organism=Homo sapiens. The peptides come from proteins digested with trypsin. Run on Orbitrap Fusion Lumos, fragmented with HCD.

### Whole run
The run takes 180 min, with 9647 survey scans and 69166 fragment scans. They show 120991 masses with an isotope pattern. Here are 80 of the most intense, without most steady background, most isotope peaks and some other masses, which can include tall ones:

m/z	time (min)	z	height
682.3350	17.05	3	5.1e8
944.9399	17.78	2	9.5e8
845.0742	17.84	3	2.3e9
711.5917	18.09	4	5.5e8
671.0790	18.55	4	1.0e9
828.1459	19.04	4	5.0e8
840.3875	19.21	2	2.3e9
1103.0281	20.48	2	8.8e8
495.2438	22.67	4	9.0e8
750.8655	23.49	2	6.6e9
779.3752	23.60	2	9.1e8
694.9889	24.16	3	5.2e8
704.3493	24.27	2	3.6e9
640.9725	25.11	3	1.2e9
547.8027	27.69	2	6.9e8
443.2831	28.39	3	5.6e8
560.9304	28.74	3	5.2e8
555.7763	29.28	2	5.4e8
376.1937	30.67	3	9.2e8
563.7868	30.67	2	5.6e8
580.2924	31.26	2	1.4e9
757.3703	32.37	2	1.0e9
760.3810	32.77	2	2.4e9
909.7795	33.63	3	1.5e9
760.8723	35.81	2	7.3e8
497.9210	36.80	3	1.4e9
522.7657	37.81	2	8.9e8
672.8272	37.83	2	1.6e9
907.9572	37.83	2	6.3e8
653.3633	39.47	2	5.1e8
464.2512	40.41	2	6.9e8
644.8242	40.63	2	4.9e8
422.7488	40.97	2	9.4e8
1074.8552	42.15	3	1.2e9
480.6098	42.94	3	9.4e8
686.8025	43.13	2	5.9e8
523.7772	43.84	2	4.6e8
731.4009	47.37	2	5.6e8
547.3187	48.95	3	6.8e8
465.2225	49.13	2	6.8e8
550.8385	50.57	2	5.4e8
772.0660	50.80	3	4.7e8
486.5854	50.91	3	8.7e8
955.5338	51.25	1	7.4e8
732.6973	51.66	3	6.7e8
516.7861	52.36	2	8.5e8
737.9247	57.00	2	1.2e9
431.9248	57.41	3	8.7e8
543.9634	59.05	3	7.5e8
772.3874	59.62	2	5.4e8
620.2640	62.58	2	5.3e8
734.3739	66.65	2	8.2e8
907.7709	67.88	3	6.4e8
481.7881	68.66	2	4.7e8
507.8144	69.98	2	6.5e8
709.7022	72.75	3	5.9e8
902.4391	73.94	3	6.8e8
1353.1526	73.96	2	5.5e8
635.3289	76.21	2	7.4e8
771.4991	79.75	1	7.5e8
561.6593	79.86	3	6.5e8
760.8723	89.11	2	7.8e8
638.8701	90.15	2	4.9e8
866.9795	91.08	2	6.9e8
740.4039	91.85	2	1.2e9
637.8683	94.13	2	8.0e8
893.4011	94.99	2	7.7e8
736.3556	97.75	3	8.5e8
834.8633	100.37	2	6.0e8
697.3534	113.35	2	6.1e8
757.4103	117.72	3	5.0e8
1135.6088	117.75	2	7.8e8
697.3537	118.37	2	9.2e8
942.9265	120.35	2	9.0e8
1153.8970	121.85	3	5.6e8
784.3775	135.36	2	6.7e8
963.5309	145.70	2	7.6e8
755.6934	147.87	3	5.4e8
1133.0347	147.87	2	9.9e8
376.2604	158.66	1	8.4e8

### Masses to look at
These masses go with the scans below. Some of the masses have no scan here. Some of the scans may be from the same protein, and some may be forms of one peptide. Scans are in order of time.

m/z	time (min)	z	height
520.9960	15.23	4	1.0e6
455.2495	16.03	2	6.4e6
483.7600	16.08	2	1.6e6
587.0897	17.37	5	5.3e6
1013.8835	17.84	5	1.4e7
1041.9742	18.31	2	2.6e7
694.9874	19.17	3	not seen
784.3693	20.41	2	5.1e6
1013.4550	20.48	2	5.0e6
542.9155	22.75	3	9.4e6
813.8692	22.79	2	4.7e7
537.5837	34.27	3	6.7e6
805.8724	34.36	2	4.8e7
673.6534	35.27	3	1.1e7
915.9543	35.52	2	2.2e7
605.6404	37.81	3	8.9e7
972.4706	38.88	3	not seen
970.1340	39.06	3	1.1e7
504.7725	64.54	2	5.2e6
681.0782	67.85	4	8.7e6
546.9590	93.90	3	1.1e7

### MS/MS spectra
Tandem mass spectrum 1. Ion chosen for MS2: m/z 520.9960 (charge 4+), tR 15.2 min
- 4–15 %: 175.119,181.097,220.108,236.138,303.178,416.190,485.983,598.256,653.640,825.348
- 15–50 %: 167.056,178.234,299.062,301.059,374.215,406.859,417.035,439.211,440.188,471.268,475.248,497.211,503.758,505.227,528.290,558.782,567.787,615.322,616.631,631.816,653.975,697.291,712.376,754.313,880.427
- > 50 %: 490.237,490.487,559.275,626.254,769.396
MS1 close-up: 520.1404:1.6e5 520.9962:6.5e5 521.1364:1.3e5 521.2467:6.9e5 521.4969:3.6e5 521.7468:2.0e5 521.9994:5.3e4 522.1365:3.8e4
Suggested sequence: no reliable match

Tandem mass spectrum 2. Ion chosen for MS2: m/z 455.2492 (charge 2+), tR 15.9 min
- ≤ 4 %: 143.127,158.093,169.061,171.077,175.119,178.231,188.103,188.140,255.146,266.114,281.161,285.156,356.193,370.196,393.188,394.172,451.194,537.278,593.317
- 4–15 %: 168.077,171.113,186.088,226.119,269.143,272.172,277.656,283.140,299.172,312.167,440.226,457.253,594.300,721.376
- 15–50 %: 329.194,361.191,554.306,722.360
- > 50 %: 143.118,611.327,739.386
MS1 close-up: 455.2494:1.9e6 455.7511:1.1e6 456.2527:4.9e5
Suggested sequence: GIQGPQGPR [confident]
Source protein: Collagen alpha-1(II) chain (COL2A1, P02458)
Fragment assignments: y1 +R = 175.119 | y2 +P = 272.172 | y3 +G = 329.194 | y4 +Q = 457.253 | y5 +P = 554.306 | y5 2+ = 277.656 | y6 +G = 611.327 | y7 +Q = 739.386 | y7 2+ = 370.196 | b2 +GI = 171.113 | b3 +Q = 299.172 | b4 +G = 356.193 | y1-NH3 = 158.093 | y2-NH3 = 255.146 | y3-NH3 = 312.167 | y4-NH3 = 440.226 | y5-NH3 = 537.278 | y5-NH3 2+ = 269.143 | y6-NH3 = 594.300 | y7-NH3 = 722.360 | b3-H2O = 281.161 | a2 = 143.118 | internal-QG = 186.088 | internal-PQ = 226.119 | internal-QGP = 283.140

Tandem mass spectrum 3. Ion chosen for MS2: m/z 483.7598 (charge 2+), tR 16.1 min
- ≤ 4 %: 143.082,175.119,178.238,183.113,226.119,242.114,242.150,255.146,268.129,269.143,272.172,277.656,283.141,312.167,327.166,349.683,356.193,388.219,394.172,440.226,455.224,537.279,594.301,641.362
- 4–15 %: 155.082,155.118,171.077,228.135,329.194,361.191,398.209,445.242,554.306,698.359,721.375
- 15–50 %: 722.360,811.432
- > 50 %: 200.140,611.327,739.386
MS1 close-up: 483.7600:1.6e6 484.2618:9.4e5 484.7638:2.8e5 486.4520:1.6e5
Compared with scan 2, the neutral mass is about 57.02 Da heavier. Shared peaks include scan 2's y1, y2, y3, y5, y5 2+, y6 and y7. Shifted by that mass: scan 2's b2 to 228.135, b3 to 356.193.
Suggested sequence: [Carbamidomethyl]-GIQGPQGPR [likely]
Source protein: Collagen alpha-1(II) chain (COL2A1, P02458), if the peptide is right
Fragment assignments: y1 +R = 175.119 | y2 +P = 272.172 | y3 +G = 329.194 | y5 +PQ = 554.306 | y5 2+ = 277.656 | y6 +G = 611.327 | y7 +Q = 739.386 | b2 +[Carbamidomethyl]-GI = 228.135 | b3 +Q = 356.193 | y2-NH3 = 255.146 | y3-NH3 = 312.167 | y4-NH3 = 440.226 | y5-NH3 = 537.279 | y5-NH3 2+ = 269.143 | y6-NH3 = 594.301 | y7-NH3 = 722.360 | a2 = 200.140 | internal-GP = 155.082 | internal-PQ = 226.119 | internal-IQ = 242.150 | internal-QGP = 283.141

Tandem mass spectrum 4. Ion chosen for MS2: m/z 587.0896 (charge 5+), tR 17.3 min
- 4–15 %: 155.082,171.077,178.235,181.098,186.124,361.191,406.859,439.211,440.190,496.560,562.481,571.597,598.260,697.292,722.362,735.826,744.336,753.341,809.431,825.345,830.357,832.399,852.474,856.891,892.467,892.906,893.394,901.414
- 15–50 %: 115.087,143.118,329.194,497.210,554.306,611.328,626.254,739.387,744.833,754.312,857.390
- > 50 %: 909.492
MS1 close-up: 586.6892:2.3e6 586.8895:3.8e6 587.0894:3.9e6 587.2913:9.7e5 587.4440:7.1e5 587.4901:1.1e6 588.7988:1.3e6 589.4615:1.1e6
Suggested sequence: QGDRGEAGAQGPM[Oxidation]GPSGPAGARGIQGPQGPR at M+1 [unlikely]; or QGDRGEAGAQGPMGPSGP[Oxidation]AGARGIQGPQGPR at M+1 [unlikely]; or QGDRGEAGAQGPMGP[Oxidation]SGPAGARGIQGPQGPR at M+1 [unlikely]; or QGDRGEAGAQGP[Oxidation]MGPSGPAGARGIQGPQGPR at M+1 [unlikely]
The peaks do not settle the modification site.
Source protein: Collagen alpha-1(II) chain (COL2A1, P02458), if the peptide is right
Fragment assignments under the best match: y3 +GPR = 329.194 | y5 +PQ = 554.306 | y6 +G = 611.328 | y7 +Q = 739.387 | y8 +I = 852.474 | y9 +G = 909.492 | y7-NH3 = 722.362 | y9-NH3 = 892.467 | b4-H2O = 439.211 | b4-NH3 = 440.190 | b5-NH3 = 497.210 | b6-NH3 = 626.254 | b7-NH3 = 697.292 | b8-NH3 = 754.312 | b9-NH3 = 825.345 | internal-GP = 155.082

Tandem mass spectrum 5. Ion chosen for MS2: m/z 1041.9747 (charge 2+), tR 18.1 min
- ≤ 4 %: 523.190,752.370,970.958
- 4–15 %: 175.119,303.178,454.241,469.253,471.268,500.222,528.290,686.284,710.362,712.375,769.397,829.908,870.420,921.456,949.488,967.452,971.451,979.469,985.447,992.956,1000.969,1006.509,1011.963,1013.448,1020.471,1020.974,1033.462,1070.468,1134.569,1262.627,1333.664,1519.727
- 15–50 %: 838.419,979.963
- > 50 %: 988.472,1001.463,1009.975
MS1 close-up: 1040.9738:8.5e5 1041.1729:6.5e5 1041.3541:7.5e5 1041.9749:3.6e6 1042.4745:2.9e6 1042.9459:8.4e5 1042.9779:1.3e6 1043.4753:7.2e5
Suggested sequence: [Carbamyl]-QGDRGEAGAQGPM[Oxidation]GPSGPAGAR [possible]; or [Carbamyl]-QGDRGEAGAQGP[Oxidation]MGPSGPAGAR [unlikely]
The peaks do not settle the modification site.
Source protein: Collagen alpha-1(II) chain (COL2A1, P02458)
Fragment assignments under the best match: y1 +R = 175.119 | y3 +GA = 303.178 | y5 +PA = 471.268 | y6 +G = 528.290 | y8 +PS = 712.375 | y9 +G = 769.397 | y19 2+ = 870.420 | b4 = 500.222 | b6 +GE = 686.284 | b10 = 1013.448 | b11 +G = 1070.468 | y5-NH3 = 454.241 | y9-NH3 = 752.370 | y11-CH4SO = 949.488 | y12-CH4SO = 1006.509 | y13-CH4SO = 1134.569 | y15-CH4SO = 1262.627 | y16-CH4SO = 1333.664 | y18-CH4SO = 1519.727 | y19-CH4SO 2+ = 838.419 | a10 = 985.447 | precursor-CH4SO 2+ = 1009.975 | precursor-NH3 2+ = 1033.462

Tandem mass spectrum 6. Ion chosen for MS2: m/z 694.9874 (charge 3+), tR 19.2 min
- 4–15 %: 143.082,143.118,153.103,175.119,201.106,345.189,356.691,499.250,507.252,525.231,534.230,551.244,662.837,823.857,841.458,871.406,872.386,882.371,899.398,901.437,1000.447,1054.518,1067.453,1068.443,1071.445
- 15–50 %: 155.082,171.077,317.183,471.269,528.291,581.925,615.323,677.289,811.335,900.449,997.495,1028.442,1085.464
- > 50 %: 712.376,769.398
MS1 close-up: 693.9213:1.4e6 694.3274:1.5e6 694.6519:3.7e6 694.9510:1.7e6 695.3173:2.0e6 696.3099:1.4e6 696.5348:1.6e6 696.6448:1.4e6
Suggested sequence: [Carbamyl]-QGDRGEAGAQGP[Oxidation]MGPSGPAGAR [unlikely]; or [Carbamyl]-QGDRGEAGAQGPM[Oxidation]GPSGPAGAR [unlikely]
The peaks do not settle the modification site.
Source protein: Collagen alpha-1(II) chain (COL2A1, P02458), if the peptide is right
Fragment assignments under the best match: y1 +R = 175.119 | y5 = 471.269 | y6 +G = 528.291 | y7 +S = 615.323 | y8 +P = 712.376 | y8 2+ = 356.691 | y9 +G = 769.398 | y11 2+ +P[Oxidation]M = 507.252 | b14-H2O 2+ = 677.289 | b19-NH3 2+ = 882.371 | internal-GP[Oxidation]-CO = 143.082 | internal-GP = 155.082 | internal-GP[Oxidation] = 171.077

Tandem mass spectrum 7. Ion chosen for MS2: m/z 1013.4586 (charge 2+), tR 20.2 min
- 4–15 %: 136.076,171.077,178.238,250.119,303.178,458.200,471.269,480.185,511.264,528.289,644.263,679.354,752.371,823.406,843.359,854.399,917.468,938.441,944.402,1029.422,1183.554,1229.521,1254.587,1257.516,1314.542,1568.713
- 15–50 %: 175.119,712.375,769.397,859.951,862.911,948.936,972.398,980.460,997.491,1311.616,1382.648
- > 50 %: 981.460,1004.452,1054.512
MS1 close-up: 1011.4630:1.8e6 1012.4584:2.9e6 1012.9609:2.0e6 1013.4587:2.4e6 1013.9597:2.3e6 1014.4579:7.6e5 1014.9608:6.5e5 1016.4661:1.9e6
Suggested sequence: Q[Deamidated]GDRGEAGAQ[Deamidated]GPMGPSGPAGAR [confident]
Source protein: Collagen alpha-1(II) chain (COL2A1, P02458)
Fragment assignments: y1 +R = 175.119 | y3 +GA = 303.178 | y5 +PA = 471.269 | y6 +G = 528.289 | y8 +PS = 712.375 | y9 +G = 769.397 | y11 +PM = 997.491 | y12 +G = 1054.512 | y13 +Q[Deamidated] = 1183.554 | y14 +A = 1254.587 | y15 +G = 1311.616 | y16 +A = 1382.648 | y18 +GE = 1568.713 | y19 2+ +R = 862.911 | y21 2+ +GD = 948.936 | b4 = 458.200 | b6 +GE = 644.263 | b9 +AGA = 843.359 | b10 +Q[Deamidated] = 972.398 | b11 +G = 1029.422 | b13 +PM = 1257.516 | b14 +G = 1314.542 | y6-NH3 = 511.264 | y9-NH3 = 752.371 | y11-NH3 = 980.460 | y19-NH3 2+ = 854.399 | a10 = 944.402 | a13 = 1229.521 | precursor-H2O 2+ = 1004.452

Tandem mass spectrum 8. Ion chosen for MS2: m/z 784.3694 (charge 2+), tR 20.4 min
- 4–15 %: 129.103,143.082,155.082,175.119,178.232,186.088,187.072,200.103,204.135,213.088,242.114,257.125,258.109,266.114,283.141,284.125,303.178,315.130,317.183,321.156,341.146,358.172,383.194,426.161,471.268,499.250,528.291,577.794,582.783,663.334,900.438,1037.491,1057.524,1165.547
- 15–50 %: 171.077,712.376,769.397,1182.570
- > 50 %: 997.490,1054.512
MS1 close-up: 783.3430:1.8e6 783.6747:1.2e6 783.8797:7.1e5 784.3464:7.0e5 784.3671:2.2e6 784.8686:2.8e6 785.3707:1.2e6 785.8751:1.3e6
Compared with scan 7, this peptide measures about 458.18 Da lighter. Shared peaks include that scan's y1, y3, y5, y6, y8, y9, y11 and y12.
Suggested sequence: GEAGAQGPMGPSGPAGAR [confident]
Source protein: Collagen alpha-1(II) chain (COL2A1, P02458)
Fragment assignments: y1 +R = 175.119 | y3 +GA = 303.178 | y5 +PA = 471.268 | y6 +G = 528.291 | y8 +PS = 712.376 | y9 +G = 769.397 | y10 +M = 900.438 | y11 +P = 997.490 | y11 2+ = 499.250 | y12 +G = 1054.512 | y13 +Q = 1182.570 | b2 +GE = 187.072 | b3 +A = 258.109 | b4 +G = 315.130 | y12-NH3 = 1037.491 | y13-NH3 = 1165.547 | y13-H2O 2+ = 582.783 | internal-GP = 155.082 | internal-QG = 186.088 | internal-AQ = 200.103 | internal-GPS = 242.114 | internal-GAQ = 257.125 | internal-QGP = 283.141

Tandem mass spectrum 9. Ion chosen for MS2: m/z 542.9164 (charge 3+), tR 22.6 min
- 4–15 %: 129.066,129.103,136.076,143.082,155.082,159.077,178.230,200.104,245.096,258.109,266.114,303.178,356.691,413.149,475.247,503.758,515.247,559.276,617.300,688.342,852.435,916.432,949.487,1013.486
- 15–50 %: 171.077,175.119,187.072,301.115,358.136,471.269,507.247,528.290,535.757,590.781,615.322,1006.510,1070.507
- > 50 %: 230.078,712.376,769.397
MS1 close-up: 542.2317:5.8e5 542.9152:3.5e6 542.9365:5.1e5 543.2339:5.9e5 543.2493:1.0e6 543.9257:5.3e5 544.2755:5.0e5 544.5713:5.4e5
Relative to scan 8, this peptide measures about 59.00 Da heavier. The peaks in common include scan 8's y1, y3, y5, y6, y8 and y9.
Suggested sequence: [Carbamyl]-GEAGAQGPM[Oxidation]GPSGPAGAR [likely]; or [Carbamyl]-GEAGAQGP[Oxidation]MGPSGPAGAR [unlikely]
The peaks do not settle the modification site.
Source protein: Collagen alpha-1(II) chain (COL2A1, P02458), if the peptide is right
Fragment assignments under the best match: y1 +R = 175.119 | y3 +GA = 303.178 | y5 +PA = 471.269 | y6 +G = 528.290 | y7 +S = 615.322 | y8 +P = 712.376 | y8 2+ = 356.691 | y9 +G = 769.397 | y10 +M[Oxidation] = 916.432 | y11 +P = 1013.486 | y11 2+ = 507.247 | y12 +G = 1070.507 | y12 2+ = 535.757 | b2 +[Carbamyl]-GE = 230.078 | b3 +A = 301.115 | b4 +G = 358.136 | y10-CH4SO = 852.435 | y11-CH4SO = 949.487 | y11-CH4SO 2+ = 475.247 | y12-CH4SO = 1006.510 | y12-CH4SO 2+ = 503.758 | y13-H2O 2+ = 590.781 | internal-AG = 129.066 | internal-GP = 155.082 | internal-AQ = 200.104 | internal-PM[Oxidation] = 245.096 | internal-EAG = 258.109

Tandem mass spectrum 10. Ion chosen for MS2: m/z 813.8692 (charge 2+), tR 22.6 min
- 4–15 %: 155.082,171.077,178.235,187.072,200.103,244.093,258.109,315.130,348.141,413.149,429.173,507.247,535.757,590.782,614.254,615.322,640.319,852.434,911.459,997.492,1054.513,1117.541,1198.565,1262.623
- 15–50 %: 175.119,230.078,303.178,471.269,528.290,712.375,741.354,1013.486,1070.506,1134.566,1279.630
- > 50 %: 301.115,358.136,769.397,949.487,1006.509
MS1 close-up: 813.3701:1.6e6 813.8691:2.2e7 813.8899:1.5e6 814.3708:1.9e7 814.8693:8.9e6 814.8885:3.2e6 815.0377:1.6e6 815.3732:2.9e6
Against scan 8, this peptide measures about 59.00 Da heavier. Recurring here: that scan's y1, y3, y5, y6, y8 and y9.
Suggested sequence: [Carbamyl]-GEAGAQGPM[Oxidation]GPSGPAGAR [likely]; or [Carbamyl]-GEAGAQGP[Oxidation]MGPSGPAGAR [unlikely]
The peaks do not settle the modification site.
Source protein: Collagen alpha-1(II) chain (COL2A1, P02458)
Fragment assignments under the best match: y1 +R = 175.119 | y3 +GA = 303.178 | y5 +PA = 471.269 | y6 +G = 528.290 | y7 +S = 615.322 | y8 +P = 712.375 | y9 +G = 769.397 | y11 +PM[Oxidation] = 1013.486 | y11 2+ = 507.247 | y12 +G = 1070.506 | y12 2+ = 535.757 | y13 +Q = 1198.565 | b2 +[Carbamyl]-GE = 230.078 | b3 +A = 301.115 | b4 +G = 358.136 | b5 +A = 429.173 | b7 +QG = 614.254 | y10-CH4SO = 852.434 | y11-CH4SO = 949.487 | y12-CH4SO = 1006.509 | y13-CH4SO = 1134.566 | y13-H2O 2+ = 590.782 | y15-CH4SO = 1262.623 | internal-GP = 155.082 | internal-AQ = 200.103 | internal-EAG = 258.109

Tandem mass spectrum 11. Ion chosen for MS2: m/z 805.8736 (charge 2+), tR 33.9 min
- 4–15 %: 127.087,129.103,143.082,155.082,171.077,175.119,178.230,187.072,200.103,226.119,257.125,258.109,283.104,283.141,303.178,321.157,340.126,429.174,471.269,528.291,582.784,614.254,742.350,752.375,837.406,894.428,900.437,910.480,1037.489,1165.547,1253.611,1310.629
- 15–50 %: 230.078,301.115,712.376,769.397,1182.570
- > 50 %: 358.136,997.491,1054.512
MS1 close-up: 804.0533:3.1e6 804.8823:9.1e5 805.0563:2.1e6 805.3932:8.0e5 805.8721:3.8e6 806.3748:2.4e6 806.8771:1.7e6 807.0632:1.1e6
Compared with scan 8, this peptide measures about 43.01 Da heavier. The peaks in common include scan 8's y5, y6, y8, y9, y10, y11, y12 and y13. Moved by the same mass: that scan's b2 to 230.078, b3 to 301.115, b4 to 358.136.
Suggested sequence: [Carbamyl]-GEAGAQGPMGPSGPAGAR [probable]
Source protein: Collagen alpha-1(II) chain (COL2A1, P02458)
Fragment assignments: y1 +R = 175.119 | y3 +GA = 303.178 | y5 +PA = 471.269 | y6 +G = 528.291 | y8 +PS = 712.376 | y9 +G = 769.397 | y10 +M = 900.437 | y11 +P = 997.491 | y12 +G = 1054.512 | y13 +Q = 1182.570 | y14 +A = 1253.611 | y15 +G = 1310.629 | b2 +[Carbamyl]-GE = 230.078 | b3 +A = 301.115 | b4 +G = 358.136 | b5 +A = 429.174 | b7 +QG = 614.254 | y9-NH3 = 752.375 | y12-NH3 = 1037.489 | y13-NH3 = 1165.547 | y13-H2O 2+ = 582.784 | b3-H2O = 283.104 | b4-H2O = 340.126 | internal-GP-CO = 127.087 | internal-GP = 155.082 | internal-AQ = 200.103 | internal-GPA = 226.119 | internal-GAQ = 257.125 | internal-EAG = 258.109 | internal-QGP = 283.141

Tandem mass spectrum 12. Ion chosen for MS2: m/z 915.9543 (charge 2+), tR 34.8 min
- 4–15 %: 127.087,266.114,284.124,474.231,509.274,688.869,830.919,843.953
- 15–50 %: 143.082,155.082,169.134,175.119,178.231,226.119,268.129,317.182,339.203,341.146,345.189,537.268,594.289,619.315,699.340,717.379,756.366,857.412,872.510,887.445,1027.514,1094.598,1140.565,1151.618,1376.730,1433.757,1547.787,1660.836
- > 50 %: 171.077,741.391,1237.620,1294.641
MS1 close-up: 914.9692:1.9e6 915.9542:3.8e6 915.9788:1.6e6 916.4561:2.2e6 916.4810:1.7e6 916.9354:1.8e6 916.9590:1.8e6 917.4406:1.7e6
Suggested sequence: GP[Oxidation]P[Oxidation]GPVGPP[Oxidation]GLTGPAGEP[Oxidation]GR [likely]
Source protein: Collagen alpha-1(II) chain (COL2A1, P02458), if the peptide is right
Fragment assignments: y1 +R = 175.119 | y3 +P[Oxidation]G = 345.189 | y4 +E = 474.231 | y7 +PAG = 699.340 | y8 +G = 756.366 | y9 +T = 857.412 | y11 +GL = 1027.514 | y12 +P[Oxidation] = 1140.565 | y13 +P = 1237.620 | y13 2+ = 619.315 | y14 +G = 1294.641 | y17 +GPV = 1547.787 | y18 +P[Oxidation] = 1660.836 | y18 2+ = 830.919 | y19 2+ +P[Oxidation] = 887.445 | b2 +GP[Oxidation] = 171.077 | b3 +P[Oxidation] = 284.124 | b4 +G = 341.146 | b6 +PV = 537.268 | b7 +G = 594.289 | b3-H2O = 266.114 | a2 = 143.082 | a6 = 509.274 | internal-GP-CO = 127.087 | internal-GP = 155.082 | internal-GPA = 226.119 | internal-P[Oxidation]GP = 268.129

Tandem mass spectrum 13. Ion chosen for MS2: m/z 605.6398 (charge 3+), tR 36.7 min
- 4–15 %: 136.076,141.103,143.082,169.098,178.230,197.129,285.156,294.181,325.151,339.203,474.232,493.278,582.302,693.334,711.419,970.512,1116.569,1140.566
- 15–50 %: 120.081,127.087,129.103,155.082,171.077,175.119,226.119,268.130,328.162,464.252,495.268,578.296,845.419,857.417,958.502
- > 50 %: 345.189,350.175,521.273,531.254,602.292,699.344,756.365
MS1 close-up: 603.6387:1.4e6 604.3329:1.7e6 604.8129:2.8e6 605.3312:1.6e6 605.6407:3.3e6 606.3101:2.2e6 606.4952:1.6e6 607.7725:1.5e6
Suggested sequence: GPP[Oxidation]GPVGPP[Oxidation]GLTGPAGEP[Oxidation]GR [likely]
Source protein: Collagen alpha-1(II) chain (COL2A1, P02458), if the peptide is right
Fragment assignments: y1 +R = 175.119 | y3 +P[Oxidation]G = 345.189 | y4 +E = 474.232 | y5 +G = 531.254 | y6 +A = 602.292 | y7 +P = 699.344 | y7 2+ = 350.175 | y8 +G = 756.365 | y9 +T = 857.417 | y12 +P[Oxidation]GL = 1140.566 | b2 +GP = 155.082 | b3 +P[Oxidation] = 268.130 | b4 +G = 325.151 | b6 +PV = 521.273 | b7 +G = 578.296 | b10 +PP[Oxidation]G = 845.419 | b11 +L = 958.502 | b13 +TG = 1116.569 | y3-NH3 = 328.162 | a2 = 127.087 | a6 = 493.278 | internal-PA-CO = 141.103 | internal-P[Oxidation]G-CO = 143.082 | internal-PA = 169.098 | internal-P[Oxidation]G = 171.077 | internal-PV = 197.129 | internal-GPA = 226.119 | internal-PP[Oxidation]GPV = 464.252

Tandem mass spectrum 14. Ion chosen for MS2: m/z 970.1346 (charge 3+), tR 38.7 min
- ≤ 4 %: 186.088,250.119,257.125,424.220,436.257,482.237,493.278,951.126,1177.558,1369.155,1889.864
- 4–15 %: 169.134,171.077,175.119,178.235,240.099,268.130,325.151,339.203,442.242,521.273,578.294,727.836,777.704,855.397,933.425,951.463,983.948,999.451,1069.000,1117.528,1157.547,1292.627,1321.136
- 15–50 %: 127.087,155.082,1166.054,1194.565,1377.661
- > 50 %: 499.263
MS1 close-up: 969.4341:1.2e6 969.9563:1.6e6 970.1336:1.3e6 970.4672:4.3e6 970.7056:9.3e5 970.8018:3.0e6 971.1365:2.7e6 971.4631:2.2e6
Suggested sequence: GPP[Oxidation]GPVGPPGLTGPAGEP[Oxidation]GREGSP[Oxidation]GADGPP[Oxidation]GR [unlikely]
Source protein: Collagen alpha-1(II) chain (COL2A1, P02458), if the peptide is right
Fragment assignments: y1 +R = 175.119 | y4 +PP[Oxidation]G = 442.242 | y5 +G = 499.263 | y9 = 855.397 | y11 +GS = 999.451 | y15 2+ = 727.836 | y20 2+ = 933.425 | y21 2+ +T = 983.948 | y23 2+ +GL = 1069.000 | y24 2+ +P = 1117.528 | y25 2+ +P = 1166.054 | y26 2+ +G = 1194.565 | y28 2+ +PV = 1292.627 | y29 2+ +G = 1321.136 | y30 2+ +P[Oxidation] = 1377.661 | y31 3+ +P = 951.126 | b2 +GP = 155.082 | b3 +P[Oxidation] = 268.130 | b4 +G = 325.151 | b6 +PV = 521.273 | b7 +G = 578.294 | y5-NH3 = 482.237 | y25-NH3 2+ = 1157.547 | y30-NH3 2+ = 1369.155 | b3-H2O = 250.119 | a2 = 127.087 | a6 = 493.278 | internal-P[Oxidation]G = 171.077 | internal-P[Oxidation]GPVG = 424.220 | y31 3+ iso1 = 951.463

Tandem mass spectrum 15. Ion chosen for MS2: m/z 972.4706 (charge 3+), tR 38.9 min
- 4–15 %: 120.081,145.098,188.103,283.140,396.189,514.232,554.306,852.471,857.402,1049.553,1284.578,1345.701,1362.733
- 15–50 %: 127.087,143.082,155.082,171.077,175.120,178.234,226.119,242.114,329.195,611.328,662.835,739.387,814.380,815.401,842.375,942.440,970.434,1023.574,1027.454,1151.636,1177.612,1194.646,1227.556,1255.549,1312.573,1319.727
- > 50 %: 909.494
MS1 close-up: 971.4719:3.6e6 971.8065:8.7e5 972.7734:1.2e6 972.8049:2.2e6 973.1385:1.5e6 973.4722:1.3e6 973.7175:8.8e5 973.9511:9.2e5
Relative to scan 2, this peptide measures about 2005.91 Da heavier. The peaks in common include that scan's y1, y3, y5, y6 and y7.
Suggested sequence: QGDRGEAGAQGPMGPSGPAGAR[Deamidated]GIQGPQGPR [probable]
Source protein: Collagen alpha-1(II) chain (COL2A1, P02458)
Fragment assignments: y1 +R = 175.120 | y3 +GP = 329.195 | y5 +PQ = 554.306 | y6 +G = 611.328 | y7 +Q = 739.387 | y8 +I = 852.471 | y9 +G = 909.494 | y12 +GAR[Deamidated] = 1194.646 | y14 +PA = 1362.733 | b9 = 842.375 | b10 +Q = 970.434 | b11 +G = 1027.454 | b13 +PM = 1255.549 | b14 +G = 1312.573 | y10-NH3 = 1049.553 | y12-NH3 = 1177.612 | y14-NH3 = 1345.701 | a9 = 814.380 | a10 = 942.440 | a13 = 1227.556 | a14 = 1284.578 | internal-GP-CO = 127.087 | internal-GP = 155.082 | internal-PQ = 226.119 | internal-GPS = 242.114 | internal-QGP = 283.140

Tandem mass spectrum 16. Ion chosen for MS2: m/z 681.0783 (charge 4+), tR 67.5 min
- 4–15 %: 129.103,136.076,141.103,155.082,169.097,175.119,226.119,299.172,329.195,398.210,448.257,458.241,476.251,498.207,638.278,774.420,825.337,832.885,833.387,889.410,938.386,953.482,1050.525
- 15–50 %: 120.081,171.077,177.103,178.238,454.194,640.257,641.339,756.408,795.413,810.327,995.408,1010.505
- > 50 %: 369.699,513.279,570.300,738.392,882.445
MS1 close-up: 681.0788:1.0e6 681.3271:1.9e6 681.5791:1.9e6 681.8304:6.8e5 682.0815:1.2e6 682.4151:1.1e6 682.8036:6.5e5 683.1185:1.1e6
Suggested sequence: GFTGLQGLP[Oxidation]GP[Oxidation]P[Oxidation]GPSGDQGASGPAGPSGPR [unlikely]; or GFTGLQGLP[Oxidation]GPP[Oxidation]GP[Oxidation]SGDQGASGPAGPSGPR [unlikely]
The peaks do not settle the modification site.
Source protein: Collagen alpha-1(II) chain (COL2A1, P02458), if the peptide is right
Fragment assignments under the best match: y1 +R = 175.119 | y3 +GP = 329.195 | y5 +PS = 513.279 | y6 +G = 570.300 | y7 +A = 641.339 | y8 +P = 738.392 | y8 2+ = 369.699 | y9 +G = 795.413 | y9 2+ = 398.210 | y10 +S = 882.445 | y11 +A = 953.482 | y12 +G = 1010.505 | y19 2+ = 832.885 | y20 2+ +P[Oxidation] = 889.410 | b5 = 476.251 | b8 +QGL = 774.420 | b5-H2O = 458.241 | b8-H2O = 756.408 | a2 = 177.103 | a5 = 448.257 | internal-PA-CO = 141.103 | internal-GP = 155.082 | internal-PA = 169.097 | internal-P[Oxidation]G = 171.077 | internal-GPA = 226.119 | internal-GLQ = 299.172 | internal-P[Oxidation]GP[Oxidation]P[Oxidation]G = 454.194 | imm F = 120.081 | y19 2+ iso1 = 833.387

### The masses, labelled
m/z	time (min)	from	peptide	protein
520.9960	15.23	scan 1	unlabelled	-
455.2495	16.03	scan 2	GIQGPQGPR	COL2A1
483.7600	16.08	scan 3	[Carbamidomethyl]-GIQGPQGPR (uncertain)	COL2A1, if the peptide is right
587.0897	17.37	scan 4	QGDRGEAGAQGPM[Oxidation]GPSGPAGARGIQGPQGPR at M+1 (only a guess)	COL2A1, if the peptide is right
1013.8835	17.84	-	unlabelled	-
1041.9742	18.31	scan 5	[Carbamyl]-QGDRGEAGAQGPM[Oxidation]GPSGPAGAR (site uncertain)	COL2A1
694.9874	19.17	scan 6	[Carbamyl]-QGDRGEAGAQGP[Oxidation]MGPSGPAGAR (only a guess)	COL2A1, if the peptide is right
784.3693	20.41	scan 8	GEAGAQGPMGPSGPAGAR	COL2A1
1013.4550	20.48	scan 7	Q[Deamidated]GDRGEAGAQ[Deamidated]GPMGPSGPAGAR	COL2A1
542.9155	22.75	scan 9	[Carbamyl]-GEAGAQGPM[Oxidation]GPSGPAGAR (uncertain)	COL2A1, if the peptide is right
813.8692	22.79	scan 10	[Carbamyl]-GEAGAQGPM[Oxidation]GPSGPAGAR (site uncertain)	COL2A1
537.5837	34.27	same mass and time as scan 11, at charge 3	[Carbamyl]-GEAGAQGPMGPSGPAGAR	COL2A1
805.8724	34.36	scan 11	[Carbamyl]-GEAGAQGPMGPSGPAGAR	COL2A1
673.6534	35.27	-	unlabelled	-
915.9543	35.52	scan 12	GP[Oxidation]P[Oxidation]GPVGPP[Oxidation]GLTGPAGEP[Oxidation]GR (uncertain)	COL2A1, if the peptide is right
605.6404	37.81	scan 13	GPP[Oxidation]GPVGPP[Oxidation]GLTGPAGEP[Oxidation]GR (uncertain)	COL2A1, if the peptide is right
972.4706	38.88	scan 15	QGDRGEAGAQGPMGPSGPAGAR[Deamidated]GIQGPQGPR	COL2A1
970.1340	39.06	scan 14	GPP[Oxidation]GPVGPPGLTGPAGEP[Oxidation]GREGSP[Oxidation]GADGPP[Oxidation]GR (only a guess)	COL2A1, if the peptide is right
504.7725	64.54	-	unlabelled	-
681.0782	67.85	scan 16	GFTGLQGLP[Oxidation]GP[Oxidation]P[Oxidation]GPSGDQGASGPAGPSGPR (only a guess)	COL2A1, if the peptide is right
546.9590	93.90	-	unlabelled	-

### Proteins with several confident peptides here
- Scans 2, 5, 7, 8, 10, 11 and 15: 4 peptides of Collagen alpha-1(II) chain (COL2A1, P02458). These scans cover residues 1085-1115 of its 1487 residues. Scans 3, 4, 6, 9, 12, 13, 14 and 16 may belong here too.